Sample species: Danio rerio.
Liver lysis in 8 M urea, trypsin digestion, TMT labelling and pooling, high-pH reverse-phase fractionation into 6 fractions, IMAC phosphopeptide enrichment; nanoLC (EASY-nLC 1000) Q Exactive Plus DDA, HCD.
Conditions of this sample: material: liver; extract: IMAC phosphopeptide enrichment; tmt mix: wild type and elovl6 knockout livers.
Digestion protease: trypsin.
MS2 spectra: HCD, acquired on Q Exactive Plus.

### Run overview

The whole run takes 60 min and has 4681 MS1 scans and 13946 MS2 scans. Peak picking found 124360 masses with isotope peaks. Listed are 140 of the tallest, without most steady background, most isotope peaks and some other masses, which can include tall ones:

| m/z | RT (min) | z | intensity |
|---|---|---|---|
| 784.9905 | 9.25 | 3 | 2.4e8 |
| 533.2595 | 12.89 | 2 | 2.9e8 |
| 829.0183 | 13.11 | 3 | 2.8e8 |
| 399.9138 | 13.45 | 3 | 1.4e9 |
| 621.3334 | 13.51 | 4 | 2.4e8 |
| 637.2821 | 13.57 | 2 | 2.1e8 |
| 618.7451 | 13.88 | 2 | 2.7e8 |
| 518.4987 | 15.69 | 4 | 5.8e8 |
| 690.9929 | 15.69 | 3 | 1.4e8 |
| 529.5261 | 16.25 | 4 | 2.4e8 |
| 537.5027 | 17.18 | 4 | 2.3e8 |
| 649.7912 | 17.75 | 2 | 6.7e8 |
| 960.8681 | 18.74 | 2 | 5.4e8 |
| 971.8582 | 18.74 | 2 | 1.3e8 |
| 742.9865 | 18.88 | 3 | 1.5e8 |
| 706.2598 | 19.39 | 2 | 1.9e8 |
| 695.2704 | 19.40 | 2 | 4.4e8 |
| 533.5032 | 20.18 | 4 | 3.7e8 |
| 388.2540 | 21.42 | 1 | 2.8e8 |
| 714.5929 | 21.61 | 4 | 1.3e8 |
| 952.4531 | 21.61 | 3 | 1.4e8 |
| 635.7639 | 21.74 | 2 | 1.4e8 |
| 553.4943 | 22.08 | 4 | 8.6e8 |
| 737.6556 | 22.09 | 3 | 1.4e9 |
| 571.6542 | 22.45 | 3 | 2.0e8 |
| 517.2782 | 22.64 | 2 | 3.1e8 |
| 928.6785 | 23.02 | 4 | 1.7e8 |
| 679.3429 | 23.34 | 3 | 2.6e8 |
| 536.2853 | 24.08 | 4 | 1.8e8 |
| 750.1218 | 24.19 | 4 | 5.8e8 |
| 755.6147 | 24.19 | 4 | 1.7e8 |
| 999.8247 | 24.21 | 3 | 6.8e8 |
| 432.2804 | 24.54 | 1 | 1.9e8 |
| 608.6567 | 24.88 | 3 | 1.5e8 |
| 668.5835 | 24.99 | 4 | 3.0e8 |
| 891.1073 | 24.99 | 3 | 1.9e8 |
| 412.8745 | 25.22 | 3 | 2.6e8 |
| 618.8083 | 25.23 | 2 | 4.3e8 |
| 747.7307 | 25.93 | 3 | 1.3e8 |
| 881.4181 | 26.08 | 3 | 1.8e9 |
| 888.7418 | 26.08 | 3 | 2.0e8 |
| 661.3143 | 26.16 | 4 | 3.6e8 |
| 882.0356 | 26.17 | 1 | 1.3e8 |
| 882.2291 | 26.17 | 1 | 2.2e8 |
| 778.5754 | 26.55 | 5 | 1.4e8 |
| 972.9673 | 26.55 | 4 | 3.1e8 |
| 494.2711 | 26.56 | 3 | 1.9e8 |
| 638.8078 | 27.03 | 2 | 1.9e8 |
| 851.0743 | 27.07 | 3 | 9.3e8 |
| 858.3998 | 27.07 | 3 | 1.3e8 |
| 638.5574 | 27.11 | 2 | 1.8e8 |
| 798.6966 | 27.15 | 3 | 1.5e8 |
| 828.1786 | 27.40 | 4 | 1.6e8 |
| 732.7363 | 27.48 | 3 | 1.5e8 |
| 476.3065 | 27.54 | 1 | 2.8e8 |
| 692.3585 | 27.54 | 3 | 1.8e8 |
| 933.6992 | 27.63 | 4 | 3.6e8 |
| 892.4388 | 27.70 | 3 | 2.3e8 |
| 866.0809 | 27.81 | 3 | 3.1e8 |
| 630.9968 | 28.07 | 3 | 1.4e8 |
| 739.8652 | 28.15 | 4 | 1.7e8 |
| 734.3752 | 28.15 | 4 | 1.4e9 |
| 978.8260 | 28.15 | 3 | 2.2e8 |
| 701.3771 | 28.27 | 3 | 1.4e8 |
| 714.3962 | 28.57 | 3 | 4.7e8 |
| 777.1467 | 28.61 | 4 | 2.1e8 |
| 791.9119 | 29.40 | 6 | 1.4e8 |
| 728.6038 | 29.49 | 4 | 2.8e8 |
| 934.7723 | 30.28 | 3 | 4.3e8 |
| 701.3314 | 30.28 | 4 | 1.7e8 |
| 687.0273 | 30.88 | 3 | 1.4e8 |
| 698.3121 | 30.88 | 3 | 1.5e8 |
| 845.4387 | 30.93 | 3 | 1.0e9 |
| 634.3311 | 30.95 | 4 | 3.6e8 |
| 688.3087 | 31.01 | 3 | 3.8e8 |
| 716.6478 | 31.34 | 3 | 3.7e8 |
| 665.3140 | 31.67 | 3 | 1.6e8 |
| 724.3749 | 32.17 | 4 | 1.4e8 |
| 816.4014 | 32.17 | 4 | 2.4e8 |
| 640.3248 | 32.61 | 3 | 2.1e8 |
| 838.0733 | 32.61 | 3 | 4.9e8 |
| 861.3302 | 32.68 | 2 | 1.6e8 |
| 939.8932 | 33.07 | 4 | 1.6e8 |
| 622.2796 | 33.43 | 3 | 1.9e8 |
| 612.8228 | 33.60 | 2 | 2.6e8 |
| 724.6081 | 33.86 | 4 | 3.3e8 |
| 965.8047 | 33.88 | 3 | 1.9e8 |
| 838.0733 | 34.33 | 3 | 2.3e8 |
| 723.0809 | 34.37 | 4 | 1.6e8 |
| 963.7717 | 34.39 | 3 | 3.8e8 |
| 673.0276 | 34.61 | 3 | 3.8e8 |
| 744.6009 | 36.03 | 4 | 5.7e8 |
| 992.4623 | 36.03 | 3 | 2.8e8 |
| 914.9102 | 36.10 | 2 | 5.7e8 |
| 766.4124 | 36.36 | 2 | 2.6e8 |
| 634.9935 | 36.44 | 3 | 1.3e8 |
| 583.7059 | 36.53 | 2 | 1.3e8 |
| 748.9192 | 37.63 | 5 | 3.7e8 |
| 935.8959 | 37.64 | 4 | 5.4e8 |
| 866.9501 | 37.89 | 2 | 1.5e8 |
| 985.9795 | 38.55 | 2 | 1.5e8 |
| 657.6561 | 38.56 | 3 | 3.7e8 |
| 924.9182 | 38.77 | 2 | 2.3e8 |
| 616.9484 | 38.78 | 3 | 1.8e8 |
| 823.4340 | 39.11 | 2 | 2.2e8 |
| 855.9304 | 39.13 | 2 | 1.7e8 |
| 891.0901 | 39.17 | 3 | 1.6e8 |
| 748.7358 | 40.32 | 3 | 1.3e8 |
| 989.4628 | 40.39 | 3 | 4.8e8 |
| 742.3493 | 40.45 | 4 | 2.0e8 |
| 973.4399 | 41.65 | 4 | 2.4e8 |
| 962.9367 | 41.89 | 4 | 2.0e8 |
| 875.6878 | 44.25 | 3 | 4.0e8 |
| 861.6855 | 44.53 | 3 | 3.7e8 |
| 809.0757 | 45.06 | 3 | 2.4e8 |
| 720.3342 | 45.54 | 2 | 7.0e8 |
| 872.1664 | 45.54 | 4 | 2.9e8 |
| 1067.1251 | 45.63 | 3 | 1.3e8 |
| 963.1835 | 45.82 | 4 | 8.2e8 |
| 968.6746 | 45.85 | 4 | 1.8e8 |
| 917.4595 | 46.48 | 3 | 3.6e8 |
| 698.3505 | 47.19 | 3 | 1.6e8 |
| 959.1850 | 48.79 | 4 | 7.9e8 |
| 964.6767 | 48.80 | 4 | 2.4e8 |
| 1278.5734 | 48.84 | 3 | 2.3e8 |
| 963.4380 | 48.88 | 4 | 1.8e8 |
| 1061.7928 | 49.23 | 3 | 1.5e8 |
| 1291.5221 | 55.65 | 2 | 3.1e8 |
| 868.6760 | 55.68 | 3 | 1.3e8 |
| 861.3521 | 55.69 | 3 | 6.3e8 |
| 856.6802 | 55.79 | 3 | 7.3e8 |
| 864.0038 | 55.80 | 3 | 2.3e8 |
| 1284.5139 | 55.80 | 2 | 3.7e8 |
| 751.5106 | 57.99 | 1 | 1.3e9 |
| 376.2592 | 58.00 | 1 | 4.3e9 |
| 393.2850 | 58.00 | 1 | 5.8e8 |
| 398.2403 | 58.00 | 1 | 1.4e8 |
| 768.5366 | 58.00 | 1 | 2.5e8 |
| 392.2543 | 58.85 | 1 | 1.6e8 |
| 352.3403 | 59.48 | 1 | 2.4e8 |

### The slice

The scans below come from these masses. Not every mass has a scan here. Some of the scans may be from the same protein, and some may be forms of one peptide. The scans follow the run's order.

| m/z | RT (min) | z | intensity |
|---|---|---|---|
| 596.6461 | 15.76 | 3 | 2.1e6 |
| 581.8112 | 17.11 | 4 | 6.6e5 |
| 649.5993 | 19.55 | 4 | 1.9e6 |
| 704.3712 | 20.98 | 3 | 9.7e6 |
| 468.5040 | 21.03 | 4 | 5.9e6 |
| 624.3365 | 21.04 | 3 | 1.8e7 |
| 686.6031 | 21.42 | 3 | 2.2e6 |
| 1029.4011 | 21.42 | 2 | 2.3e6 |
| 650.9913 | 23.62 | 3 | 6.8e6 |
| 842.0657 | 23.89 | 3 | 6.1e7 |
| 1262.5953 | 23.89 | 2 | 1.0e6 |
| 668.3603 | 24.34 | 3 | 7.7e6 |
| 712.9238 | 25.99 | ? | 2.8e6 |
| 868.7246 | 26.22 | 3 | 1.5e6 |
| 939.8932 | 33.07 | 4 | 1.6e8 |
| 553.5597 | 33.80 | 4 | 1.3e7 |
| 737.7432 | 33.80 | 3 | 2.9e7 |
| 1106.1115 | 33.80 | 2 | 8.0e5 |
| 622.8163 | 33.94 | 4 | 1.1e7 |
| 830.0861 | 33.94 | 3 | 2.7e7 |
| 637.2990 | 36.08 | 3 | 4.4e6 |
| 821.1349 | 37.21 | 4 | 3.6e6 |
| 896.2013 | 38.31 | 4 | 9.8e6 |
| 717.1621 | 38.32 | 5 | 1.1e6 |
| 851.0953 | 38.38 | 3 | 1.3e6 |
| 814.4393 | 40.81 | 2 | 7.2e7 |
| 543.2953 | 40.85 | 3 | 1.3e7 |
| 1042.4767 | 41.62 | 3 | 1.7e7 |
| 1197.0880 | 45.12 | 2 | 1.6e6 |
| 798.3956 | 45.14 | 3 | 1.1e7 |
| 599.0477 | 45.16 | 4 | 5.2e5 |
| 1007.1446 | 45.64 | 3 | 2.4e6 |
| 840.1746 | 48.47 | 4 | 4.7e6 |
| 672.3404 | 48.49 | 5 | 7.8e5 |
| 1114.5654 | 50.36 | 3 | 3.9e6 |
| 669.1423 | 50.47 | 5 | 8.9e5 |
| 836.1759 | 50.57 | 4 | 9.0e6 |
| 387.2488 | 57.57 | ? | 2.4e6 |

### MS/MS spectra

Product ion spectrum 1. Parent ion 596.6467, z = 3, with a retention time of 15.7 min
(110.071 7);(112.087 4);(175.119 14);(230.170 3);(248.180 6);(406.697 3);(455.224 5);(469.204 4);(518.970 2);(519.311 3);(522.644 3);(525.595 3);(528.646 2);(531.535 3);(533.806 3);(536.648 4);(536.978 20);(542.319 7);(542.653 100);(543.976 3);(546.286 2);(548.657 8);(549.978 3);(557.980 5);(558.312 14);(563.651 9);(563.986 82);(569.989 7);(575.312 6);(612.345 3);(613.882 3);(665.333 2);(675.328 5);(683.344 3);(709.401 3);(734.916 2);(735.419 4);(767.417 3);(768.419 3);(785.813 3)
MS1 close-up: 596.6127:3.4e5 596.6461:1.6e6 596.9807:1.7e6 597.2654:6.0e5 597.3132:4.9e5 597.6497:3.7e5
Candidates, best first: unidentified

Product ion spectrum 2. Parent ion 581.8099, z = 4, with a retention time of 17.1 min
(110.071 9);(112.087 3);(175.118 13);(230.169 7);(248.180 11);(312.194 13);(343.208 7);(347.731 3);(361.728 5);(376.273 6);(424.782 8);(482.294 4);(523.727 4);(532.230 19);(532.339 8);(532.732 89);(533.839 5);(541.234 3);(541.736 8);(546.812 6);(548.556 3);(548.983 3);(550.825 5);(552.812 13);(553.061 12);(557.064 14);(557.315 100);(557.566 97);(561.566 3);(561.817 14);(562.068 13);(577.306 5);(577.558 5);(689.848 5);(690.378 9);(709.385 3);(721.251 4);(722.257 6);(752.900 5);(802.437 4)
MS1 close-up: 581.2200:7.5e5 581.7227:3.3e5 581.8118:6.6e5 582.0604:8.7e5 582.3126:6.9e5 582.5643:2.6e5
Candidates, best first:
#1 [TMT6plex]-RPAS[Phospho]VSSTEHDK[TMT6plex]DK[TMT6plex] (confidence 99%)
Peak labels: 110.071 [imm H] | 112.087 [imm R-NH3] | 230.169 [intact tag] | 312.194 [b4-H3PO4++] | 361.728 [b5-H3PO4++] | 376.273 [y1] | 424.782 [y3++] | 482.294 [y4++] | 550.825 [y5++] | 557.315 [precursor-H3PO4++++] | 557.566 [precursor-H3PO4++++ M+1] | 577.306 [precursor-H2O++++] | 577.558 [precursor-H2O++++ M+1] | 689.848 [b11-H3PO4++] | 709.385 [y8++] | 752.900 [y9++] | 802.437 [y10++]

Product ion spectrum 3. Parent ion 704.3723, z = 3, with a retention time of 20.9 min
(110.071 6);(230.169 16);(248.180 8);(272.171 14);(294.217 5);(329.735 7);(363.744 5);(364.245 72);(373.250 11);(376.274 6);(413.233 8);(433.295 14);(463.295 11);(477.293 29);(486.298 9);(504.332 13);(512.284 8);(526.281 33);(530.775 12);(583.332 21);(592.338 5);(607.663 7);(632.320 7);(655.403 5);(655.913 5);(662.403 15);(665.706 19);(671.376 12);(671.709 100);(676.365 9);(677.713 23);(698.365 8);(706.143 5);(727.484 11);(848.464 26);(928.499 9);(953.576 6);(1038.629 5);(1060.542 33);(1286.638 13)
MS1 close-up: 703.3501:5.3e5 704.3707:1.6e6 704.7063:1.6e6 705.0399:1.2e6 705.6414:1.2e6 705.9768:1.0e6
Candidates, best first:
#1 [TMT6plex]-K[TMT6plex]AS[Phospho]PEPDGEGTAGK[TMT6plex] (confidence 99%)
Peak labels: 230.169 [intact tag] | 294.217 [b1++] | 329.735 [b2++] | 364.245 [b3-H3PO4++] | 376.274 [y1] | 413.233 [b3++] | 433.295 [y2] | 477.293 [b5-H3PO4++] | 504.332 [y3] | 526.281 [b5++] | 530.775 [y9++] | 583.332 [b7-H3PO4++] | 632.320 [b7++] | 662.403 [y5] | 671.709 [precursor-H3PO4+++] | 676.365 [b9-H3PO4++] | 698.365 [precursor-H2O+++] | 727.484 [b3-H3PO4] | 848.464 [y7] | 953.576 [b5-H3PO4] | 1060.542 [y9] | 1286.638 [y11]

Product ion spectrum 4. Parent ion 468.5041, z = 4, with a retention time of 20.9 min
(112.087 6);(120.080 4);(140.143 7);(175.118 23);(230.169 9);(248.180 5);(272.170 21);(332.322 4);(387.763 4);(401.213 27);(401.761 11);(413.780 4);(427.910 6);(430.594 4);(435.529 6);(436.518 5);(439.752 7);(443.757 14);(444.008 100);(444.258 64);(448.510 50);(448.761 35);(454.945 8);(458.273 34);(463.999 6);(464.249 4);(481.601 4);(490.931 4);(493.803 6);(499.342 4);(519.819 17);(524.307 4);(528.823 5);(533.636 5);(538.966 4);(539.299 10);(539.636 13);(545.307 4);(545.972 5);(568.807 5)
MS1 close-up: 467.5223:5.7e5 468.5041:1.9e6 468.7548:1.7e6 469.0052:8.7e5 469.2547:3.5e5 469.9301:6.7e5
Candidates, best first:
#1 [TMT6plex]-TNK[TMT6plex]PSFRT[Phospho]PER (confidence 85%)
#2 [TMT6plex]-TNK[TMT6plex]PS[Phospho]FRTPER (confidence 10%)
Same sequence; the site is what is uncertain.
Peak labels (top candidate): 112.087 [imm R-NH3] | 120.080 [imm F] | 175.118 [y1] | 230.169 [intact tag] | 401.213 [y3] | 401.761 [b3++] | 430.594 [b7+++] | 444.008 [precursor-H3PO4++++] | 444.258 [precursor-H3PO4++++ M+1] | 463.999 [precursor-H2O++++] | 464.249 [precursor-NH3++++] | 490.931 [b8+++] | 493.803 [b5++]

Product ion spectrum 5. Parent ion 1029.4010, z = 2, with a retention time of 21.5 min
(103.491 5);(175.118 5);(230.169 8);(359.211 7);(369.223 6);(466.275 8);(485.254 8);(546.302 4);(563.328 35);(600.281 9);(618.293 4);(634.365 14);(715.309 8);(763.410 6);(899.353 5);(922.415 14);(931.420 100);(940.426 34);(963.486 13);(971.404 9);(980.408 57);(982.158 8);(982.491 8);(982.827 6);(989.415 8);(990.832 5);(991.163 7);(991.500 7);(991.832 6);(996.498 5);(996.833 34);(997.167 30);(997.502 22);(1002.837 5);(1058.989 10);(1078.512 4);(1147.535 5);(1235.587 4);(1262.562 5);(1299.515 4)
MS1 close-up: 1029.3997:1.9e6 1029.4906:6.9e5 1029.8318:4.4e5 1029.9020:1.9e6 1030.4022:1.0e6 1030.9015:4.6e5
Candidates, best first:
#1 [TMT6plex]-EGS[Phospho]DDS[Phospho]DAEEAPPPPR (confidence 99%)
Peak labels: 175.118 [y1] | 230.169 [intact tag] | 359.211 [b1] | 369.223 [y3] | 466.275 [y4] | 485.254 [b3-H3PO4] | 546.302 [y5-NH3] | 563.328 [y5] | 600.281 [b4-H3PO4] | 634.365 [y6] | 715.309 [b5-H3PO4] | 763.410 [y7] | 963.486 [y9] | 980.408 [precursor-H3PO4++] | 1078.512 [y10] | 1147.535 [y11-H3PO4] | 1262.562 [y12-H3PO4]

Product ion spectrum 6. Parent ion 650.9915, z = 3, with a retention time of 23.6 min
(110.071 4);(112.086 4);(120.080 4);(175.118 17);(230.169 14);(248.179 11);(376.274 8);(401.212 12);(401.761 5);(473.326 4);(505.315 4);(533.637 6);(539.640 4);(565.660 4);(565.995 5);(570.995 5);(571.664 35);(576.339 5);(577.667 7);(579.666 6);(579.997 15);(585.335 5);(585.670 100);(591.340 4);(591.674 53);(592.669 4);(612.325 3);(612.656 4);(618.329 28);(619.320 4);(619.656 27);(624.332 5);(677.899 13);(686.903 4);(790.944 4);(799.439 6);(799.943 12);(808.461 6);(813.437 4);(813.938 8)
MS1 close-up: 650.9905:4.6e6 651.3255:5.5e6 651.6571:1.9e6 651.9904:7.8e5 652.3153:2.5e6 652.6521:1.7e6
Relative to scan 4, this peptide measures about 79.97 Da heavier. Shared peaks include that scan's b3++, y1 and y3.
Candidates, best first:
#1 [TMT6plex]-TNK[TMT6plex]PS[Phospho]FRT[Phospho]PER (confidence 70%)
#2 [TMT6plex]-T[Phospho]NK[TMT6plex]PSFRT[Phospho]PER (confidence 10%)
Same sequence; the site is what is uncertain.
Peak labels (top candidate): 112.086 [imm R-NH3] | 120.080 [imm F] | 175.118 [y1] | 230.169 [intact tag] | 401.212 [y3] | 401.761 [b3++] | 618.329 [precursor-H3PO4+++]

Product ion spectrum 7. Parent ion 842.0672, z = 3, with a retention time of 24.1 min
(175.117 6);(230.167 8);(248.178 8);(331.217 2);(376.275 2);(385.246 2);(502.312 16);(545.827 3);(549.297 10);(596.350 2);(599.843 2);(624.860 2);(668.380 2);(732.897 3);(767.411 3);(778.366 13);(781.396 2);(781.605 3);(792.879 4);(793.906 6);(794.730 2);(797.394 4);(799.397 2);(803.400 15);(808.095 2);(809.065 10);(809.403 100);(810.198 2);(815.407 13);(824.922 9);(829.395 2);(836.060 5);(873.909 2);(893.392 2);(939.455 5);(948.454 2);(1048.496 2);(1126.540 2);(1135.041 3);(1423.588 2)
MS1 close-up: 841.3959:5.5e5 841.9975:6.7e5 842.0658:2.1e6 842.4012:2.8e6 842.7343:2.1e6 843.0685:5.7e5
Candidates, best first:
#1 [TMT6plex]-TSIK[TMT6plex]DSTGSES[Phospho]DGGDSSSLR (confidence 98%)
Peak labels: 175.117 [y1] | 230.167 [intact tag] | 331.217 [b1] | 502.312 [b5++] | 545.827 [b6++] | 549.297 [y5] | 596.350 [b7++] | 624.860 [b8++] | 668.380 [b9++] | 732.897 [b10++] | 767.411 [b11-H3PO4++] | 778.366 [y8] | 809.403 [precursor-H3PO4+++] | 824.922 [b12-H3PO4++] | 836.060 [precursor-H2O+++] | 873.909 [b12++] | 893.392 [y9] | 939.455 [b15-H3PO4++] | 1048.496 [y19-H3PO4++] | 1126.540 [b19-H3PO4++] | 1423.588 [y15-H3PO4]

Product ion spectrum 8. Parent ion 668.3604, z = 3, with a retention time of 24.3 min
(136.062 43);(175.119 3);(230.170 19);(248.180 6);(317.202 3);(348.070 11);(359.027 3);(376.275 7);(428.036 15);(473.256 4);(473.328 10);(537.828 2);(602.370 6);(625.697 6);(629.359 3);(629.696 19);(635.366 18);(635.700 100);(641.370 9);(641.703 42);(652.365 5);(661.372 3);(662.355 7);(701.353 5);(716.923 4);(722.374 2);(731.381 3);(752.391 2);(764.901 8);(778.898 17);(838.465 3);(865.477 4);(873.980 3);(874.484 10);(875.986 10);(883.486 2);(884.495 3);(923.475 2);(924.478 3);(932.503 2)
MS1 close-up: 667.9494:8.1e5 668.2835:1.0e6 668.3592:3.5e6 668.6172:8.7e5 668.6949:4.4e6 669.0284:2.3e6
Candidates, best first:
#1 [TMT6plex]-SSS[Phospho]SSALK[TMT6plex]DEPK[TMT6plex] (confidence 45%)
#2 [TMT6plex]-SS[Phospho]SSSALK[TMT6plex]DEPK[TMT6plex] (confidence 40%)
#3 [TMT6plex]-SSSSS[Phospho]ALK[TMT6plex]DEPK[TMT6plex] (confidence 5%)
Same sequence; the site is what is uncertain.
Peak labels (top candidate): 230.170 [intact tag] | 317.202 [b1] | 376.275 [y1] | 473.256 [b3-H3PO4] | 473.328 [y2] | 537.828 [y5++] | 602.370 [y3] | 635.700 [precursor-H3PO4+++] | 652.365 [b9-H3PO4++] | 662.355 [precursor-H2O+++] | 701.353 [b9++] | 716.923 [y9++]

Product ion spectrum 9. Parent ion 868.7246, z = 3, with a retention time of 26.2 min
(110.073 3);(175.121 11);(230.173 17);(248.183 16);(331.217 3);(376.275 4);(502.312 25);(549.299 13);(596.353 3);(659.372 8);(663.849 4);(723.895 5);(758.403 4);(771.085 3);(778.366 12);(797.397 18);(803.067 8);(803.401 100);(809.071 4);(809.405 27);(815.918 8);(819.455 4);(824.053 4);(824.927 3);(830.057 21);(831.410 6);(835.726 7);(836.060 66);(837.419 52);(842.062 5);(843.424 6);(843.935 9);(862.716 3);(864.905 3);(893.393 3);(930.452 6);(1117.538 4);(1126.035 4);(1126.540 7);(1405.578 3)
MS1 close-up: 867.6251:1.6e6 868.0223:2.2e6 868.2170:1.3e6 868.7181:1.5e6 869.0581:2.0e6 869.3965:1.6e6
Compared with scan 7, this peptide measures about 79.97 Da heavier. The peaks in common include that scan's b1, b5++, b7++, y1, y5, y8 and y9.
Candidates, best first:
#1 [TMT6plex]-TSIK[TMT6plex]DSTGS[Phospho]ES[Phospho]DGGDSSSLR (confidence 80%)
#2 [TMT6plex]-TSIK[TMT6plex]DS[Phospho]TGSES[Phospho]DGGDSSSLR (confidence 5%)
Same sequence; the site is what is uncertain.
Peak labels (top candidate): 175.121 [y1] | 331.217 [b1] | 502.312 [b5++] | 549.299 [y5] | 596.353 [b7++] | 659.372 [b9-H3PO4++] | 723.895 [b10-H3PO4++] | 778.366 [y8] | 836.060 [precursor-H3PO4+++] | 862.716 [precursor-H2O+++] | 864.905 [b12-H3PO4++] | 893.393 [y9]

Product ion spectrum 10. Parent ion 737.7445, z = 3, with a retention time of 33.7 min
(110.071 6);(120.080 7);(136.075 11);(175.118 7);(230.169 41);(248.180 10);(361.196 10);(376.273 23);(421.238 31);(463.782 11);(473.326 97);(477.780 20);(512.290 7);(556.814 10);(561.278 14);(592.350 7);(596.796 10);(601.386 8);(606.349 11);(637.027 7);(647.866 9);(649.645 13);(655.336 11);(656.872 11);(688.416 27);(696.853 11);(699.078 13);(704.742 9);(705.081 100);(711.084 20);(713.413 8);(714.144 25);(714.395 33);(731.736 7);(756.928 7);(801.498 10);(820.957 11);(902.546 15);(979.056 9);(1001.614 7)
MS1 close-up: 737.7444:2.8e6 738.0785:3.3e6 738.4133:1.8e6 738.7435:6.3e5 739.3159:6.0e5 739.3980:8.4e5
Candidates, best first:
#1 [TMT6plex]-EVTRGS[Phospho]ISAVTLSQPK[TMT6plex] (confidence 75%)
#2 [TMT6plex]-EVT[Phospho]RGSISAVTLSQPK[TMT6plex] (confidence 20%)
Same sequence; the site is what is uncertain.
Peak labels (top candidate): 230.169 [intact tag] | 376.273 [y1] | 421.238 [b6-H3PO4++] | 473.326 [y2] | 477.780 [b7-H3PO4++] | 556.814 [b9-H3PO4++] | 561.278 [b8-H2O++] | 596.796 [b9-H2O++] | 601.386 [y3] | 606.349 [b10-H3PO4++] | 655.336 [b10++] | 656.872 [b11-H3PO4++] | 688.416 [y4] | 696.853 [b11-H2O++] | 705.081 [precursor-H3PO4+++] | 713.413 [b12-H3PO4++] | 731.736 [precursor-H2O+++] | 756.928 [b13-H3PO4++] | 801.498 [y5] | 820.957 [b14-H3PO4++] | 902.546 [y6] | 1001.614 [y7]

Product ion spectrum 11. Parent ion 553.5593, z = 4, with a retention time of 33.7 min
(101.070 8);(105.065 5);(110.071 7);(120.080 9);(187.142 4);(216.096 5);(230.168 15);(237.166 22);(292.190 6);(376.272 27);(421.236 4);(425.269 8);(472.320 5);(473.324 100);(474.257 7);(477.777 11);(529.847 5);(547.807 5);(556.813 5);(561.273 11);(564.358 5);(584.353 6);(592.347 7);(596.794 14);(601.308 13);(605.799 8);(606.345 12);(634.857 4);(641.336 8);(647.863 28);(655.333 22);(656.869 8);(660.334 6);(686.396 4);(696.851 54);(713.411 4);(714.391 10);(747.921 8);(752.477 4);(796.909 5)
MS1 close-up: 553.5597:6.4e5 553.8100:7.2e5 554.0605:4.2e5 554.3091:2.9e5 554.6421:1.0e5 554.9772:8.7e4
Candidates, best first:
#1 [TMT6plex]-EVTRGS[Phospho]ISAVTLSQPK[TMT6plex] (confidence 65%)
#2 [TMT6plex]-EVT[Phospho]RGSISAVTLSQPK[TMT6plex] (confidence 30%)
Same sequence; the site is what is uncertain.
Peak labels (top candidate): 101.070 [imm Q] | 216.096 [int SQ] | 230.168 [intact tag] | 237.166 [y2++] | 376.272 [y1] | 421.236 [b6-H3PO4++] | 473.324 [y2] | 477.777 [b7-H3PO4++] | 556.813 [b9-H3PO4++] | 561.273 [b8-H2O++] | 584.353 [y3-NH3] | 596.794 [b9-H2O++] | 605.799 [b9++] | 606.345 [b10-H3PO4++] | 655.333 [b10++] | 656.869 [b11-H3PO4++] | 696.851 [b11-H2O++] | 713.411 [b12-H3PO4++] | 796.909 [b13-H2O++]

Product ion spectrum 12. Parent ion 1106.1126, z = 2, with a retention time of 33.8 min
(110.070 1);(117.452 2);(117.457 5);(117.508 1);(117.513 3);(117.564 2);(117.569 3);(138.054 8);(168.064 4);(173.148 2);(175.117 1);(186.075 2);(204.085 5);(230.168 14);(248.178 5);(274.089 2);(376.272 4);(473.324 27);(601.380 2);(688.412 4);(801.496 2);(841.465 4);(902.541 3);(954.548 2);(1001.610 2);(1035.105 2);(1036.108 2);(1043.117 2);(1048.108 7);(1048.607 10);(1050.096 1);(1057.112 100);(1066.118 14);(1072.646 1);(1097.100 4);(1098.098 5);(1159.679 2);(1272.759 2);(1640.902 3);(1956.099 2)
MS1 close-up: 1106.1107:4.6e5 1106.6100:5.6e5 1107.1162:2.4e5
Candidates, best first:
#1 [TMT6plex]-EVTRGS[Phospho]ISAVTLSQPK[TMT6plex] (confidence 70%)
#2 [TMT6plex]-EVT[Phospho]RGSISAVTLSQPK[TMT6plex] (confidence 25%)
Same sequence; the site is what is uncertain.
Peak labels (top candidate): 230.168 [intact tag] | 376.272 [y1] | 473.324 [y2] | 601.380 [y3] | 688.412 [y4] | 801.496 [y5] | 841.465 [b6-H3PO4] | 902.541 [y6] | 954.548 [b7-H3PO4] | 1001.610 [y7] | 1057.112 [precursor-H3PO4++] | 1072.646 [y8] | 1097.100 [precursor-H2O++] | 1159.679 [y9] | 1272.759 [y10] | 1640.902 [b14-H3PO4]

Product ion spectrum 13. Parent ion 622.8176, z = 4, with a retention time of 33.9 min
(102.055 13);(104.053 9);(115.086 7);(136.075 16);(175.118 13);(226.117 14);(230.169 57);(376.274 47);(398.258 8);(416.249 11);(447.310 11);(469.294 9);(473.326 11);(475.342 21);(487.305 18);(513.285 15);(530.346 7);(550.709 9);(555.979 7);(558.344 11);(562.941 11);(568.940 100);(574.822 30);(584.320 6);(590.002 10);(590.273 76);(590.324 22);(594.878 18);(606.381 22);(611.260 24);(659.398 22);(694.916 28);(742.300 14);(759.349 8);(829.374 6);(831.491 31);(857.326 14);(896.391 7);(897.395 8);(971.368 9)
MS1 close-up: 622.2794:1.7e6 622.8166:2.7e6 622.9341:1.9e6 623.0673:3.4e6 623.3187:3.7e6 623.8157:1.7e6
Candidates, best first:
#1 [TMT6plex]-S[Phospho]VDMDNEAEK[TMT6plex]PQMVK[TMT6plex] (confidence 99%)
Peak labels: 102.055 [imm E] | 104.053 [imm M] | 230.169 [intact tag] | 376.274 [y1] | 398.258 [b2-H3PO4] | 416.249 [y5++] | 475.342 [y2] | 513.285 [b3-H3PO4] | 558.344 [int AEK[TMT6plex]] | 594.878 [y6++] | 606.381 [y3] | 611.260 [b3] | 659.398 [y7++] | 694.916 [y8++] | 742.300 [b4] | 759.349 [b5-H3PO4] | 829.374 [b10++] | 831.491 [y5] | 857.326 [b5] | 971.368 [b6]

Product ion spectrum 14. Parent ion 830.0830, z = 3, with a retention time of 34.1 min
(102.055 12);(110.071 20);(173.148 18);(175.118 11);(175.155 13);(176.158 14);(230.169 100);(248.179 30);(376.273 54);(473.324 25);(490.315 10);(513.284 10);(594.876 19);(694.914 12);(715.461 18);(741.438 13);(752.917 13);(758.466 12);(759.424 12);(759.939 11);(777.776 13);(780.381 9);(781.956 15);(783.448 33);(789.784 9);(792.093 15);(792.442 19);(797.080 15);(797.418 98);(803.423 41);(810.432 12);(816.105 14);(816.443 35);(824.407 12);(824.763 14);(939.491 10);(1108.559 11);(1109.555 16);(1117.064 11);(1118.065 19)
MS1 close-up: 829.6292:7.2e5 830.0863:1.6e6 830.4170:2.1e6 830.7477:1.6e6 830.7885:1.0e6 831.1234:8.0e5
The same neutral mass as scan 13, in a different charge state and at about the same time. Recurring here: that scan's y1, y6++ and y8++.
Candidates, best first:
#1 [TMT6plex]-S[Phospho]VDMDNEAEK[TMT6plex]PQMVK[TMT6plex] (confidence 90%)
Peak labels: 102.055 [imm E] | 230.169 [intact tag] | 376.273 [y1] | 513.284 [b3-H3PO4] | 594.876 [y6++] | 694.914 [y8++] | 780.381 [b10-H3PO4++] | 797.418 [precursor-H3PO4+++] | 824.407 [precursor-NH3+++] | 939.491 [y12++]

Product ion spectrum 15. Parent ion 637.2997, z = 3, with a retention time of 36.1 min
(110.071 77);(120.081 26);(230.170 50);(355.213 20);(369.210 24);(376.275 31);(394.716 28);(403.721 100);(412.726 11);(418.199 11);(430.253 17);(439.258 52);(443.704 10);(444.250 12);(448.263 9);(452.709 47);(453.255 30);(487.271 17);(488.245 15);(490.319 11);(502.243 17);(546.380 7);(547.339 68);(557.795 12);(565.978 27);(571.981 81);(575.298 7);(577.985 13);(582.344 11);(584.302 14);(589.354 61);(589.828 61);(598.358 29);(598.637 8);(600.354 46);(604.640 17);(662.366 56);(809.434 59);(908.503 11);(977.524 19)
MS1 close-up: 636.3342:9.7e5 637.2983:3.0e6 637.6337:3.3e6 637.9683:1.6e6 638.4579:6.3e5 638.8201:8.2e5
Candidates, best first:
#1 [TMT6plex]-TSS[Phospho]LHS[Phospho]VFDGNK[TMT6plex] (confidence 45%)
#2 [TMT6plex]-TS[Phospho]SLHS[Phospho]VFDGNK[TMT6plex] (confidence 35%)
#3 [TMT6plex]-T[Phospho]SSLHS[Phospho]VFDGNK[TMT6plex] (confidence 15%)
Same sequence; the site is what is uncertain.
Peak labels (top candidate): 110.071 [imm H] | 120.081 [imm F] | 230.170 [intact tag] | 369.210 [b5-H3PO4++] | 376.275 [y1] | 418.199 [b5++] | 452.709 [b6-H3PO4++] | 487.271 [b3-H3PO4] | 490.319 [y2] | 502.243 [b7-H3PO4++] | 547.339 [y3] | 557.795 [y8-H3PO4++] | 600.354 [b4-H3PO4] | 604.640 [precursor-H3PO4+++] | 662.366 [y4] | 809.434 [y5] | 908.503 [y6] | 977.524 [y7-H3PO4]

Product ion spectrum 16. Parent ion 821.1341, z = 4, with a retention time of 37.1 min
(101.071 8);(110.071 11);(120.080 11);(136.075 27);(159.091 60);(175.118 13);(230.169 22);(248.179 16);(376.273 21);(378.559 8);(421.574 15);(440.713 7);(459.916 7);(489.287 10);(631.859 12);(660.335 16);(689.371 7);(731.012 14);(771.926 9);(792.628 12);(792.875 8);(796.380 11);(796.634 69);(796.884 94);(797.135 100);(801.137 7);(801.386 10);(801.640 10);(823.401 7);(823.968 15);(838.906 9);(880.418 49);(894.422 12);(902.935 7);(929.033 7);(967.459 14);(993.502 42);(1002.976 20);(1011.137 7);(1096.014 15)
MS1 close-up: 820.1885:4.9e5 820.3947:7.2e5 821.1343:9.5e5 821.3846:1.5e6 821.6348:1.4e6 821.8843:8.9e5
Candidates, best first:
#1 [TMT6plex]-EEATYGIWAEQDS[Phospho]DDERPSFGGK[TMT6plex]R (confidence 99%)
Peak labels: 101.071 [imm Q] | 120.080 [imm F] | 136.075 [imm Y] | 159.091 [imm W] | 175.118 [y1] | 230.169 [intact tag] | 378.559 [y8+++] | 421.574 [y9+++] | 459.916 [y10+++] | 489.287 [y7++] | 631.859 [y9++] | 660.335 [b4] | 689.371 [y10++] | 796.634 [precursor-H3PO4++++] | 796.884 [precursor-H3PO4++++ M+1] | 797.135 [precursor-H3PO4++++ M+2] | 823.401 [b5] | 838.906 [y13-H3PO4++] | 880.418 [b6] | 902.935 [y14-H3PO4++] | 967.459 [y15-H3PO4++] | 993.502 [b7] | 1002.976 [y16-H3PO4++] | 1096.014 [y17-H3PO4++]

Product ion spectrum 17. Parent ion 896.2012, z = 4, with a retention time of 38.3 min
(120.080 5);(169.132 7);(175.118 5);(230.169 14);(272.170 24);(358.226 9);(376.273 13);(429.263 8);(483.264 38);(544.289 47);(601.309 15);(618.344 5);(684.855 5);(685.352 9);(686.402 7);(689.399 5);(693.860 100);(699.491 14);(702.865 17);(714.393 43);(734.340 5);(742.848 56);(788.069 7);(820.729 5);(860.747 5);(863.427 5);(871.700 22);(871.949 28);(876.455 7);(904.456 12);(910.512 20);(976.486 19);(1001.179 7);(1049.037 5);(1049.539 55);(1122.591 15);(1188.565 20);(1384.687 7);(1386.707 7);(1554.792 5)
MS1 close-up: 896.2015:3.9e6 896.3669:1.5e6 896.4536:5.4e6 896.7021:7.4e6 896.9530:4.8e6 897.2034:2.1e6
Candidates, best first:
#1 [TMT6plex]-QAN[Deamidated]GIPVPNGFSK[TMT6plex]PDDPPELNRQS[Phospho]PNPR picked at isotope +1 (confidence 90%)
Peak labels: 120.080 [imm F] | 175.118 [y1] | 230.169 [intact tag] | 272.170 [y2] | 358.226 [b1] | 429.263 [b2] | 483.264 [y4] | 544.289 [b3] | 601.309 [b4] | 686.402 [a5] | 693.860 [y12-H3PO4++] | 714.393 [b5] | 734.340 [y12-NH3++] | 742.848 [y12++] | 820.729 [y19+++] | 910.512 [b7] | 1049.037 [b16++] | 1049.539 [b16++ M+1] | 1386.707 [y12-H3PO4]

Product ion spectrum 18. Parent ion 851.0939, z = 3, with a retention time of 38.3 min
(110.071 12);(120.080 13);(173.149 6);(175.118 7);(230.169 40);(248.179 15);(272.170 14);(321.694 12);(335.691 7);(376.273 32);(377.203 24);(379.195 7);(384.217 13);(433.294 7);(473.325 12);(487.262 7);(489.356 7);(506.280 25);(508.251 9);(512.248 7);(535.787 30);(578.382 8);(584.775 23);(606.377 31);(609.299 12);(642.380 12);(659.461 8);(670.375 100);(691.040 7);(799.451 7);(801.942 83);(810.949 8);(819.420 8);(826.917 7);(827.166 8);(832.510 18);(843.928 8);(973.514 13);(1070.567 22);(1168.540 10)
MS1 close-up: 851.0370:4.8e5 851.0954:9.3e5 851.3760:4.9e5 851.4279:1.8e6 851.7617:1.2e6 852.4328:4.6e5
Candidates, best first:
#1 [TMT6plex]-M[Oxidation]PPVPPPSFTSPPSTIS[Phospho]PHPR (confidence 70%)
#2 [TMT6plex]-M[Oxidation]PPVPPPSFTSPPS[Phospho]TISPHPR (confidence 15%)
Same sequence; the site is what is uncertain.
Peak labels (top candidate): 110.071 [imm H] | 120.080 [imm F] | 175.118 [y1] | 230.169 [intact tag] | 272.170 [y2] | 377.203 [b1] | 379.195 [int PPPS] | 487.262 [y9-H3PO4++] | 506.280 [y4] | 535.787 [y10-H3PO4++] | 584.775 [y10++] | 606.377 [b4-CH4SO] | 642.380 [a4] | 670.375 [b4] | 843.928 [y16-H3PO4++] | 973.514 [y9-H3PO4] | 1070.567 [y10-H3PO4] | 1168.540 [y10]

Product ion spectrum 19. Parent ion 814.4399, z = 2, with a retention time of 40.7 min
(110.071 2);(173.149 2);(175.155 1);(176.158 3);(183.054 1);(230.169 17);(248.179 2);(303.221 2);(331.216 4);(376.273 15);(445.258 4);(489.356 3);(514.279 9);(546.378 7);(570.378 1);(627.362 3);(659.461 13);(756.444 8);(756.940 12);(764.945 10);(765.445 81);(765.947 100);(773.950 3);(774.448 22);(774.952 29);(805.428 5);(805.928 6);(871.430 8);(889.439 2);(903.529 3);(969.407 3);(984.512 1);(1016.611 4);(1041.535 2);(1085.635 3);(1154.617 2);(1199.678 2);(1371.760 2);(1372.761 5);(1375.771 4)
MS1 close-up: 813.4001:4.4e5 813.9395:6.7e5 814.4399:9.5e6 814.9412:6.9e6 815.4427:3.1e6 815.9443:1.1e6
Candidates, best first:
#1 [TMT6plex]-TNS[Phospho]LEDLGIK[TMT6plex] (confidence 99%)
Peak labels: 230.169 [intact tag] | 303.221 [a1] | 331.216 [b1] | 376.273 [y1] | 445.258 [b2] | 489.356 [y2] | 514.279 [b3-H3PO4] | 546.378 [y3] | 627.362 [b4-H3PO4] | 659.461 [y4] | 765.445 [precursor-H3PO4++] | 765.947 [precursor-H3PO4++ M+1] | 805.428 [precursor-H2O++] | 805.928 [precursor-NH3++] | 871.430 [b6-H3PO4] | 903.529 [y6] | 969.407 [b6] | 984.512 [b7-H3PO4] | 1016.611 [y7] | 1041.535 [b8-H3PO4] | 1085.635 [y8-H3PO4] | 1154.617 [b9-H3PO4] | 1199.678 [y9-H3PO4]

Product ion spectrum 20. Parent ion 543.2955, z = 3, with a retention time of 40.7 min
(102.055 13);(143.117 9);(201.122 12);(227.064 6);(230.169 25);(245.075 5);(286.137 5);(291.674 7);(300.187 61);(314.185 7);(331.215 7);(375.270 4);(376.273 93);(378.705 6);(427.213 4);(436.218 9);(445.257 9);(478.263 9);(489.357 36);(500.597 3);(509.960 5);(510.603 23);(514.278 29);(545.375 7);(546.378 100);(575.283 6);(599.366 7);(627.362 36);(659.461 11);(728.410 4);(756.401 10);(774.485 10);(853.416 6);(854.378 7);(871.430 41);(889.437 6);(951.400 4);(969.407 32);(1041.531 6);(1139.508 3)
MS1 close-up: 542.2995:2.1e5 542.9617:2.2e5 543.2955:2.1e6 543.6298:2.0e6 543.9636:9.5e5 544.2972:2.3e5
Same neutral mass as scan 19, in a different charge state and at about the same time. Shared peaks include scan 19's b1, b2, b6, y1, y2, y3 and y4.
Candidates, best first:
#1 [TMT6plex]-TNS[Phospho]LEDLGIK[TMT6plex] (confidence 99%)
Peak labels: 102.055 [imm E] | 227.064 [int ED-H2O] | 230.169 [intact tag] | 245.075 [int ED] | 286.137 [int DLG] | 331.215 [b1] | 376.273 [y1] | 445.257 [b2] | 489.357 [y2] | 514.278 [b3-H3PO4] | 546.378 [y3] | 627.362 [b4-H3PO4] | 659.461 [y4] | 756.401 [b5-H3PO4] | 774.485 [y5] | 854.378 [b5] | 871.430 [b6-H3PO4] | 951.400 [b6-H2O] | 969.407 [b6] | 1041.531 [b8-H3PO4] | 1139.508 [b8]

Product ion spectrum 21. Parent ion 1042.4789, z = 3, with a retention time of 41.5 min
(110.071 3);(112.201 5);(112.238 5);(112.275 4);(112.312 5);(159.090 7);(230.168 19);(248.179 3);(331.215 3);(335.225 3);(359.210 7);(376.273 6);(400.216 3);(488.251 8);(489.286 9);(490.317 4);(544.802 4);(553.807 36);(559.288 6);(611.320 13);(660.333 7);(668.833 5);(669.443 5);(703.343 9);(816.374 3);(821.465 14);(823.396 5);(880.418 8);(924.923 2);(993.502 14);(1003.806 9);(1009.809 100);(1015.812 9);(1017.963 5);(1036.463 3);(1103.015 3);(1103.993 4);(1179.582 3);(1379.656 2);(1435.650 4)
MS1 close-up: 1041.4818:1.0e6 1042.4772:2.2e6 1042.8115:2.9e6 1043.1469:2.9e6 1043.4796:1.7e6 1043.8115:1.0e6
Against scan 16, the neutral mass is about 156.09 Da lighter. Recurring here: scan 16's b4, b5, b6 and b7. Shifted by that mass, divided by the ion's charge: scan 16's y9++ to 553.807 (y8++ here), y10++ to 611.320 (y9++ here).
Candidates, best first:
#1 [TMT6plex]-EEATYGIWAEQDS[Phospho]DDERPSFGGK[TMT6plex] (confidence 99%)
Peak labels: 159.090 [imm W] | 230.168 [intact tag] | 331.215 [a1] | 359.210 [b1] | 376.273 [y1] | 488.251 [b2] | 489.286 [y7++] | 490.317 [y3] | 544.802 [y8-H2O++] | 553.807 [y8++] | 559.288 [b3] | 611.320 [y9++] | 660.333 [b4] | 668.833 [y10++] | 703.343 [y11-H3PO4++] | 821.465 [y6] | 823.396 [b5] | 880.418 [b6] | 924.923 [y15-H3PO4++] | 993.502 [b7] | 1009.809 [precursor-H3PO4+++] | 1017.963 [y16-H3PO4++] | 1036.463 [precursor-H2O+++] | 1103.015 [y18-H3PO4++] | 1179.582 [b8] | 1379.656 [b10]

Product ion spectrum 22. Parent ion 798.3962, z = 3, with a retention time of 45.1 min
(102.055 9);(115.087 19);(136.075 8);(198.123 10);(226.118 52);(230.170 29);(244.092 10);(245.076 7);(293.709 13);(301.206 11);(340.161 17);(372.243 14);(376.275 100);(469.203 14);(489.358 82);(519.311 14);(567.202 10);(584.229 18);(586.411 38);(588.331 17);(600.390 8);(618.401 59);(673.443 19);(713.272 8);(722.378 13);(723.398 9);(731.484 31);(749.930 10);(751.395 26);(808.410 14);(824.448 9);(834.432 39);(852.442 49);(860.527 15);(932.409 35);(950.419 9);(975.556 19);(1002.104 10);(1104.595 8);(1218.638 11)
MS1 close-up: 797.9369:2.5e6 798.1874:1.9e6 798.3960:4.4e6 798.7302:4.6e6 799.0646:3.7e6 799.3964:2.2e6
Candidates, best first:
#1 [TMT6plex]-AAFS[Phospho]YTPQNEDELELK[TMT6plex] (confidence 98%)
Peak labels: 102.055 [imm E] | 136.075 [imm Y] | 198.123 [int PQ-CO] | 226.118 [int PQ] | 230.170 [intact tag] | 244.092 [int NE] | 245.076 [int ED] | 301.206 [b1] | 340.161 [int PQN] | 372.243 [b2] | 376.275 [y1] | 469.203 [int PQNE] | 489.358 [y2] | 519.311 [b3] | 584.229 [int PQNED] | 588.331 [b4-H3PO4] | 600.390 [y3-H2O] | 618.401 [y3] | 713.272 [int PQNEDE] | 722.378 [y10++] | 731.484 [y4] | 751.395 [b5-H3PO4] | 852.442 [b6-H3PO4] | 860.527 [y5] | 932.409 [b6-H2O] | 950.419 [b6] | 975.556 [y6] | 1104.595 [y7] | 1218.638 [y8]

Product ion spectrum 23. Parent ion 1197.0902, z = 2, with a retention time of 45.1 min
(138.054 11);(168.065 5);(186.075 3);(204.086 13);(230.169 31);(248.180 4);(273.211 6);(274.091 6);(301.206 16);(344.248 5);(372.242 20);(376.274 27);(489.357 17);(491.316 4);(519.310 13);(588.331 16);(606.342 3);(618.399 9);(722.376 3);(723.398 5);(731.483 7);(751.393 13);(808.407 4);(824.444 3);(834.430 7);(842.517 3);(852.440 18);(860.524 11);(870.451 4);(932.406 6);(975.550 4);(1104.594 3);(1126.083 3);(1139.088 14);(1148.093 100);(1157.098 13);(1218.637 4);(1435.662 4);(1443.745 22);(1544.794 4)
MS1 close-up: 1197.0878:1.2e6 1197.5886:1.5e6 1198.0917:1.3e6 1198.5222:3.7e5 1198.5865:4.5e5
The same neutral mass as scan 22, at another charge and at about the same time. Recurring here: scan 22's y2, y3, y4, y5, y6, y7, y8 and y10++.
Candidates, best first:
#1 [TMT6plex]-AAFS[Phospho]YTPQNEDELELK[TMT6plex] (confidence 85%)
#2 [TMT6plex]-AAFSYT[Phospho]PQNEDELELK[TMT6plex] (confidence 10%)
Same sequence; the site is what is uncertain.
Peak labels (top candidate): 230.169 [intact tag] | 273.211 [a1] | 301.206 [b1] | 344.248 [a2] | 372.242 [b2] | 376.274 [y1] | 489.357 [y2] | 491.316 [a3] | 519.310 [b3] | 588.331 [b4-H3PO4] | 618.399 [y3] | 722.376 [y10++] | 731.483 [y4] | 751.393 [b5-H3PO4] | 842.517 [y5-H2O] | 852.440 [b6-H3PO4] | 860.524 [y5] | 932.406 [b6-H2O] | 975.550 [y6] | 1104.594 [y7] | 1148.093 [precursor-H3PO4++] | 1218.637 [y8] | 1435.662 [b11-H3PO4] | 1443.745 [y10] | 1544.794 [y11]

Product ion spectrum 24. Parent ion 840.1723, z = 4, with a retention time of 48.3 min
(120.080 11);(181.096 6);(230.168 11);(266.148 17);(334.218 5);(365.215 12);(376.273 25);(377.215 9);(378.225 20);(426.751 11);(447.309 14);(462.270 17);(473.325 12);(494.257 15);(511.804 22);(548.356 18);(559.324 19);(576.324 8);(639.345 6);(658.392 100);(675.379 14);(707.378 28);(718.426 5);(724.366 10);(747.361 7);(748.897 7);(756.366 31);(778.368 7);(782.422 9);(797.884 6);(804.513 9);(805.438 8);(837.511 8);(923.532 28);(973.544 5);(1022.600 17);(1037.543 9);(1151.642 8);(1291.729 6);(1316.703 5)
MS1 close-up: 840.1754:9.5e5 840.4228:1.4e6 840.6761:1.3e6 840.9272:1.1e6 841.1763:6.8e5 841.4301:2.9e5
Candidates, best first:
#1 [TMT6plex]-LSEVPPAVESGASVIT[Phospho]PPIS[Phospho]PSASM[Oxidation]TAK[TMT6plex] (confidence 40%)
#2 [TMT6plex]-LSEVPPAVES[Phospho]GASVITPPIS[Phospho]PSASM[Oxidation]TAK[TMT6plex] (confidence 40%)
#3 [TMT6plex]-LSEVPPAVESGAS[Phospho]VITPPIS[Phospho]PSASM[Oxidation]TAK[TMT6plex] (confidence 5%)
Same sequence; the site is what is uncertain.
Peak labels (top candidate): 230.168 [intact tag] | 266.148 [int PPA] | 365.215 [int VPPA] | 376.273 [y1] | 447.309 [y2] | 494.257 [int PPAVE] | 548.356 [y3] | 559.324 [b3] | 658.392 [b4] | 707.378 [y12-H3PO4++] | 718.426 [y5-CH4SO] | 724.366 [y12-CH4SO++] | 747.361 [y12-H2O++] | 756.366 [y12++] | 782.422 [y5] | 797.884 [y13-H3PO4++] | 923.532 [b7] | 973.544 [y8-CH4SO] | 1022.600 [b8] | 1037.543 [y8] | 1151.642 [b9] | 1316.703 [y11-H3PO4]

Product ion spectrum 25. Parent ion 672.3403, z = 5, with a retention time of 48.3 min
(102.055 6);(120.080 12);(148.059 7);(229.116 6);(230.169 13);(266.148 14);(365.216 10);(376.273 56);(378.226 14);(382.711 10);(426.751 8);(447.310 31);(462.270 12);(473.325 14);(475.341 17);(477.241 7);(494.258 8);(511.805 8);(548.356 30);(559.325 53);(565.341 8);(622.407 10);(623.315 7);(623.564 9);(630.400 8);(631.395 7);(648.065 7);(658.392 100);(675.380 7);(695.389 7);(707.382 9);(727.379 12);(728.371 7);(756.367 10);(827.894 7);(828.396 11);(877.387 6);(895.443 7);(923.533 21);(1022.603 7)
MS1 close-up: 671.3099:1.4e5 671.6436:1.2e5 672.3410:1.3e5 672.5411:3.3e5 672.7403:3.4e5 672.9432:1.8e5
Candidates, best first:
#1 [TMT6plex]-LSEVPPAVESGASVIT[Phospho]PPIS[Phospho]PSASM[Oxidation]TAK[TMT6plex] (confidence 30%)
#2 [TMT6plex]-LSEVPPAVESGASVIT[Phospho]PPISPSAS[Phospho]M[Oxidation]TAK[TMT6plex] (confidence 25%)
#3 [TMT6plex]-LSEVPPAVES[Phospho]GASVITPPIS[Phospho]PSASM[Oxidation]TAK[TMT6plex] (confidence 5%)
#4 [TMT6plex]-LSEVPPAVESGASVIT[Phospho]PPISPS[Phospho]ASM[Oxidation]TAK[TMT6plex] (confidence 5%)
Same sequence; the site is what is uncertain.
Peak labels (top candidate): 102.055 [imm E] | 229.116 [int EV] | 230.169 [intact tag] | 266.148 [int PPA] | 365.216 [int VPPA] | 376.273 [y1] | 382.711 [y5-H2O++] | 447.310 [y2] | 494.258 [int PPAVE] | 548.356 [y3] | 559.325 [b3] | 630.400 [a4] | 631.395 [y4-CH4SO] | 658.392 [b4] | 695.389 [y4] | 707.382 [y12-H3PO4++] | 756.367 [y12++] | 923.533 [b7] | 1022.603 [b8]

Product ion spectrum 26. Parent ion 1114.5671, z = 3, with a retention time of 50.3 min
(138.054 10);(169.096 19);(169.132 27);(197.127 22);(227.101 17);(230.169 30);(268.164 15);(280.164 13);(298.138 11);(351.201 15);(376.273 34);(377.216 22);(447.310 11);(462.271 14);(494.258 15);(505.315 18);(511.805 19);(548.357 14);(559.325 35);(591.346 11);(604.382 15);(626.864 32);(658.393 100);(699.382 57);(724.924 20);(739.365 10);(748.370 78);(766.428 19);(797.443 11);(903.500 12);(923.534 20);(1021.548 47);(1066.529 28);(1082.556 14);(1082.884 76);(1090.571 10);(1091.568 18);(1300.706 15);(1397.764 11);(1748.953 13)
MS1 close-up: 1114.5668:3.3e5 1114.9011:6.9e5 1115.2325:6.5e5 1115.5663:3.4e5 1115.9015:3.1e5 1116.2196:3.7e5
Candidates, best first:
#1 [TMT6plex]-LSEVPPAVES[Phospho]GASVITPPIS[Phospho]PSASMTAK[TMT6plex] (confidence 60%)
#2 [TMT6plex]-LSEVPPAVESGAS[Phospho]VITPPIS[Phospho]PSASMTAK[TMT6plex] (confidence 20%)
#3 [TMT6plex]-LSEVPPAVESGASVIT[Phospho]PPIS[Phospho]PSASMTAK[TMT6plex] (confidence 10%)
Same sequence; the site is what is uncertain.
Peak labels (top candidate): 169.096 [int PA] | 169.132 [int VP-CO] | 197.127 [int VP] | 230.169 [intact tag] | 268.164 [int PAV] | 376.273 [y1] | 447.310 [y2] | 494.258 [int PPAVE] | 548.357 [y3] | 559.325 [b3] | 658.393 [b4] | 699.382 [y12-H3PO4++] | 739.365 [y12-H2O++] | 748.370 [y12++] | 766.428 [y5] | 923.534 [b7] | 1021.548 [y8] | 1090.571 [y9-H3PO4] | 1300.706 [y11-H3PO4] | 1397.764 [y12-H3PO4] | 1748.953 [b16-H3PO4]

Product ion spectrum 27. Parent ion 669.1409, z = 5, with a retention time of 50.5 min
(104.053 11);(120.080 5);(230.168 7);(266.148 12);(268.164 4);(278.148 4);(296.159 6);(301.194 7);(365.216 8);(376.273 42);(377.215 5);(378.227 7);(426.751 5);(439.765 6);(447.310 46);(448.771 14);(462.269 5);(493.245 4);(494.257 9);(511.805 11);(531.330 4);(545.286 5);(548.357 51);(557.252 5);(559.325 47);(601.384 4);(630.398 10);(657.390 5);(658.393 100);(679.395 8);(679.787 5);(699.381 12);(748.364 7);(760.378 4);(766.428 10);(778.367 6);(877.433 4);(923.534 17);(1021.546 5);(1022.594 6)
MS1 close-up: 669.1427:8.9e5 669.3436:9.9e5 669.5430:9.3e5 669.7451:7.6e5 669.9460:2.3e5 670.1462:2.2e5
Candidates, best first:
#1 [TMT6plex]-LSEVPPAVES[Phospho]GASVITPPIS[Phospho]PSASMTAK[TMT6plex] (confidence 40%)
#2 [TMT6plex]-LSEVPPAVESGASVIT[Phospho]PPIS[Phospho]PSASMTAK[TMT6plex] (confidence 25%)
#3 [TMT6plex]-LSEVPPAVESGAS[Phospho]VITPPIS[Phospho]PSASMTAK[TMT6plex] (confidence 20%)
Same sequence; the site is what is uncertain.
Peak labels (top candidate): 104.053 [imm M] | 230.168 [intact tag] | 266.148 [int PPA] | 268.164 [int PAV] | 278.148 [int TPP-H2O] | 296.159 [int TPP] | 365.216 [int VPPA] | 376.273 [y1] | 447.310 [y2] | 494.257 [int PPAVE] | 531.330 [a3] | 548.357 [y3] | 559.325 [b3] | 630.398 [a4] | 658.393 [b4] | 679.395 [y4] | 699.381 [y12-H3PO4++] | 748.364 [y12++] | 766.428 [y5] | 923.534 [b7] | 1021.546 [y8] | 1022.594 [b8]

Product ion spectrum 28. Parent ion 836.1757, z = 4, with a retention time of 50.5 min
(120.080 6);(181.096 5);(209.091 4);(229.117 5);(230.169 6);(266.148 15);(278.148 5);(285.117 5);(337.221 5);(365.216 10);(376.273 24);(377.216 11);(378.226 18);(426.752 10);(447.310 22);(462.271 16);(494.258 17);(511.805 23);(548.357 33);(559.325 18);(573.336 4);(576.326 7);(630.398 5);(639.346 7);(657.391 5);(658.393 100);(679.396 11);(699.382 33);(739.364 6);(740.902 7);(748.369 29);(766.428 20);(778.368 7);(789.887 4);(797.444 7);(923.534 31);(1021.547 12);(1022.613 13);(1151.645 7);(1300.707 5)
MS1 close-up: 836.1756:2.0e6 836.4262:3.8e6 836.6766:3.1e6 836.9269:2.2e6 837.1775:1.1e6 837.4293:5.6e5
Candidates, best first:
#1 [TMT6plex]-LSEVPPAVES[Phospho]GASVITPPIS[Phospho]PSASMTAK[TMT6plex] (confidence 60%)
#2 [TMT6plex]-LSEVPPAVESGASVIT[Phospho]PPIS[Phospho]PSASMTAK[TMT6plex] (confidence 20%)
#3 [TMT6plex]-LSEVPPAVESGAS[Phospho]VITPPIS[Phospho]PSASMTAK[TMT6plex] (confidence 10%)
Same sequence; the site is what is uncertain.
Peak labels (top candidate): 229.117 [int EV] | 230.169 [intact tag] | 266.148 [int PPA] | 365.216 [int VPPA] | 376.273 [y1] | 447.310 [y2] | 494.258 [int PPAVE] | 548.357 [y3] | 559.325 [b3] | 630.398 [a4] | 658.393 [b4] | 679.396 [y4] | 699.382 [y12-H3PO4++] | 739.364 [y12-H2O++] | 748.369 [y12++] | 766.428 [y5] | 789.887 [y13-H2O++] | 923.534 [b7] | 1021.547 [y8] | 1151.645 [b9] | 1300.707 [y11-H3PO4]

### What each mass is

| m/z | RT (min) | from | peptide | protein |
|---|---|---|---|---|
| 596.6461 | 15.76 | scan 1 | unknown | - |
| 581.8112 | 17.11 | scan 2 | [TMT6plex]-RPAS[Phospho]VSSTEHDK[TMT6plex]DK[TMT6plex] | irf2bp2a |
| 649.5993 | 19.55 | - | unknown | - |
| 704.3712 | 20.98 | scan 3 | [TMT6plex]-K[TMT6plex]AS[Phospho]PEPDGEGTAGK[TMT6plex] | irf2bp2a |
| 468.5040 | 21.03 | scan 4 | [TMT6plex]-TNK[TMT6plex]PSFRT[Phospho]PER (site uncertain) | bmp2k |
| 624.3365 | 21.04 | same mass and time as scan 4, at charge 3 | [TMT6plex]-TNK[TMT6plex]PSFRT[Phospho]PER (site uncertain) | bmp2k |
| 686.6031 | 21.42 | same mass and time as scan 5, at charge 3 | [TMT6plex]-EGS[Phospho]DDS[Phospho]DAEEAPPPPR | tfip11 |
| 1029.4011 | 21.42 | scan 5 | [TMT6plex]-EGS[Phospho]DDS[Phospho]DAEEAPPPPR | tfip11 |
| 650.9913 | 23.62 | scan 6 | [TMT6plex]-TNK[TMT6plex]PS[Phospho]FRT[Phospho]PER (site uncertain) | bmp2k |
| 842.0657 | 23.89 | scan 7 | [TMT6plex]-TSIK[TMT6plex]DSTGSES[Phospho]DGGDSSSLR | sh3kbp1 |
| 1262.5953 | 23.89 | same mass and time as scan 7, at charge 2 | [TMT6plex]-TSIK[TMT6plex]DSTGSES[Phospho]DGGDSSSLR | sh3kbp1 |
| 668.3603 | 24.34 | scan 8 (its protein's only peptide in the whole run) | [TMT6plex]-SSS[Phospho]SSALK[TMT6plex]DEPK[TMT6plex] (site uncertain) | pawr (rests on one peptide) |
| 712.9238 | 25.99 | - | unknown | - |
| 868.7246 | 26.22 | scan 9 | [TMT6plex]-TSIK[TMT6plex]DSTGS[Phospho]ES[Phospho]DGGDSSSLR (site uncertain) | sh3kbp1 |
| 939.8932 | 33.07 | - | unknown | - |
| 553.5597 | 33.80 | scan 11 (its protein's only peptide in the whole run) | [TMT6plex]-EVTRGS[Phospho]ISAVTLSQPK[TMT6plex] (site uncertain) | rab25b (rests on one peptide) |
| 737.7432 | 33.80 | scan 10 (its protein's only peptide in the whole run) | [TMT6plex]-EVTRGS[Phospho]ISAVTLSQPK[TMT6plex] (site uncertain) | rab25b (rests on one peptide) |
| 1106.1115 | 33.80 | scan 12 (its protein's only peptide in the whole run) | [TMT6plex]-EVTRGS[Phospho]ISAVTLSQPK[TMT6plex] (site uncertain) | rab25b (rests on one peptide) |
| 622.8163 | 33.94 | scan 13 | [TMT6plex]-S[Phospho]VDMDNEAEK[TMT6plex]PQMVK[TMT6plex] | sh3kbp1 |
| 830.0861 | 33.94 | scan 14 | [TMT6plex]-S[Phospho]VDMDNEAEK[TMT6plex]PQMVK[TMT6plex] | sh3kbp1 |
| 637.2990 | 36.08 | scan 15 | [TMT6plex]-TSS[Phospho]LHS[Phospho]VFDGNK[TMT6plex] (site uncertain) | bmp2k |
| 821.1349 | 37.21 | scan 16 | [TMT6plex]-EEATYGIWAEQDS[Phospho]DDERPSFGGK[TMT6plex]R | tfip11 |
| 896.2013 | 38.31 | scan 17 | [TMT6plex]-QAN[Deamidated]GIPVPNGFSK[TMT6plex]PDDPPELNRQS[Phospho]PNPR picked at isotope +1 | irf2bp2a |
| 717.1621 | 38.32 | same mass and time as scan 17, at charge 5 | [TMT6plex]-QAN[Deamidated]GIPVPNGFSK[TMT6plex]PDDPPELNRQS[Phospho]PNPR picked at isotope +1 | irf2bp2a |
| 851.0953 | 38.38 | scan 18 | [TMT6plex]-M[Oxidation]PPVPPPSFTSPPSTIS[Phospho]PHPR (site uncertain) | irf2bp2a |
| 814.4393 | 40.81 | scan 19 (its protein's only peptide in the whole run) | [TMT6plex]-TNS[Phospho]LEDLGIK[TMT6plex] | skic2 (rests on one peptide) |
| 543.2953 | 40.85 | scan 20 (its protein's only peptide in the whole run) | [TMT6plex]-TNS[Phospho]LEDLGIK[TMT6plex] | skic2 (rests on one peptide) |
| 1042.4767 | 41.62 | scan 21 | [TMT6plex]-EEATYGIWAEQDS[Phospho]DDERPSFGGK[TMT6plex] | tfip11 |
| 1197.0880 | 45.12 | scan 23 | [TMT6plex]-AAFS[Phospho]YTPQNEDELELK[TMT6plex] (site uncertain) | sh3kbp1 |
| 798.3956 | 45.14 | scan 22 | [TMT6plex]-AAFS[Phospho]YTPQNEDELELK[TMT6plex] | sh3kbp1 |
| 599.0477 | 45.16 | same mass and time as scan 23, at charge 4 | [TMT6plex]-AAFS[Phospho]YTPQNEDELELK[TMT6plex] (site uncertain) | sh3kbp1 |
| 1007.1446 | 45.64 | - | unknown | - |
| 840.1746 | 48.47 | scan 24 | [TMT6plex]-LSEVPPAVESGASVIT[Phospho]PPIS[Phospho]PSASM[Oxidation]TAK[TMT6plex] (site uncertain) | bmp2k |
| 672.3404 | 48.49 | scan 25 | [TMT6plex]-LSEVPPAVESGASVIT[Phospho]PPIS[Phospho]PSASM[Oxidation]TAK[TMT6plex] (only a guess) | bmp2k, if the peptide is right |
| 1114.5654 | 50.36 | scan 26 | [TMT6plex]-LSEVPPAVES[Phospho]GASVITPPIS[Phospho]PSASMTAK[TMT6plex] (site uncertain) | bmp2k |
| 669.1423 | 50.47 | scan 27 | [TMT6plex]-LSEVPPAVES[Phospho]GASVITPPIS[Phospho]PSASMTAK[TMT6plex] (site uncertain) | bmp2k |
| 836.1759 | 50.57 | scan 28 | [TMT6plex]-LSEVPPAVES[Phospho]GASVITPPIS[Phospho]PSASMTAK[TMT6plex] (site uncertain) | bmp2k |
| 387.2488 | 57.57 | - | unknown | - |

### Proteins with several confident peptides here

- Scans 2, 3, 17 and 18: 4 peptides of Interferon regulatory factor 2-binding protein 2-A (irf2bp2a, Q6NZT6). These scans cover residues 116-143, 179-192, 264-277 and 296-316 of its 491 residues.
- Scans 4, 6, 15, 24, 26, 27 and 28: 3 peptides of non-specific serine/threonine protein kinase (bmp2k, A0A0R4IUS2). These scans cover residues 762-789, 938-948 and 1032-1043 of its 1081 residues. Scan 25 may belong here too.
- Scans 5, 16 and 21: 3 peptides of Tuftelin-interacting protein 11 (tfip11, Q6DI35). These scans cover residues 47-70 and 97-112 of its 832 residues.
- Scans 7, 9, 13, 14, 22 and 23: 3 peptides of SH3 domain-containing kinase-binding protein 1 isoform X1 (sh3kbp1, A0AC58IRQ0). These scans cover residues 117-132, 185-204 and 241-255 of its 645 residues.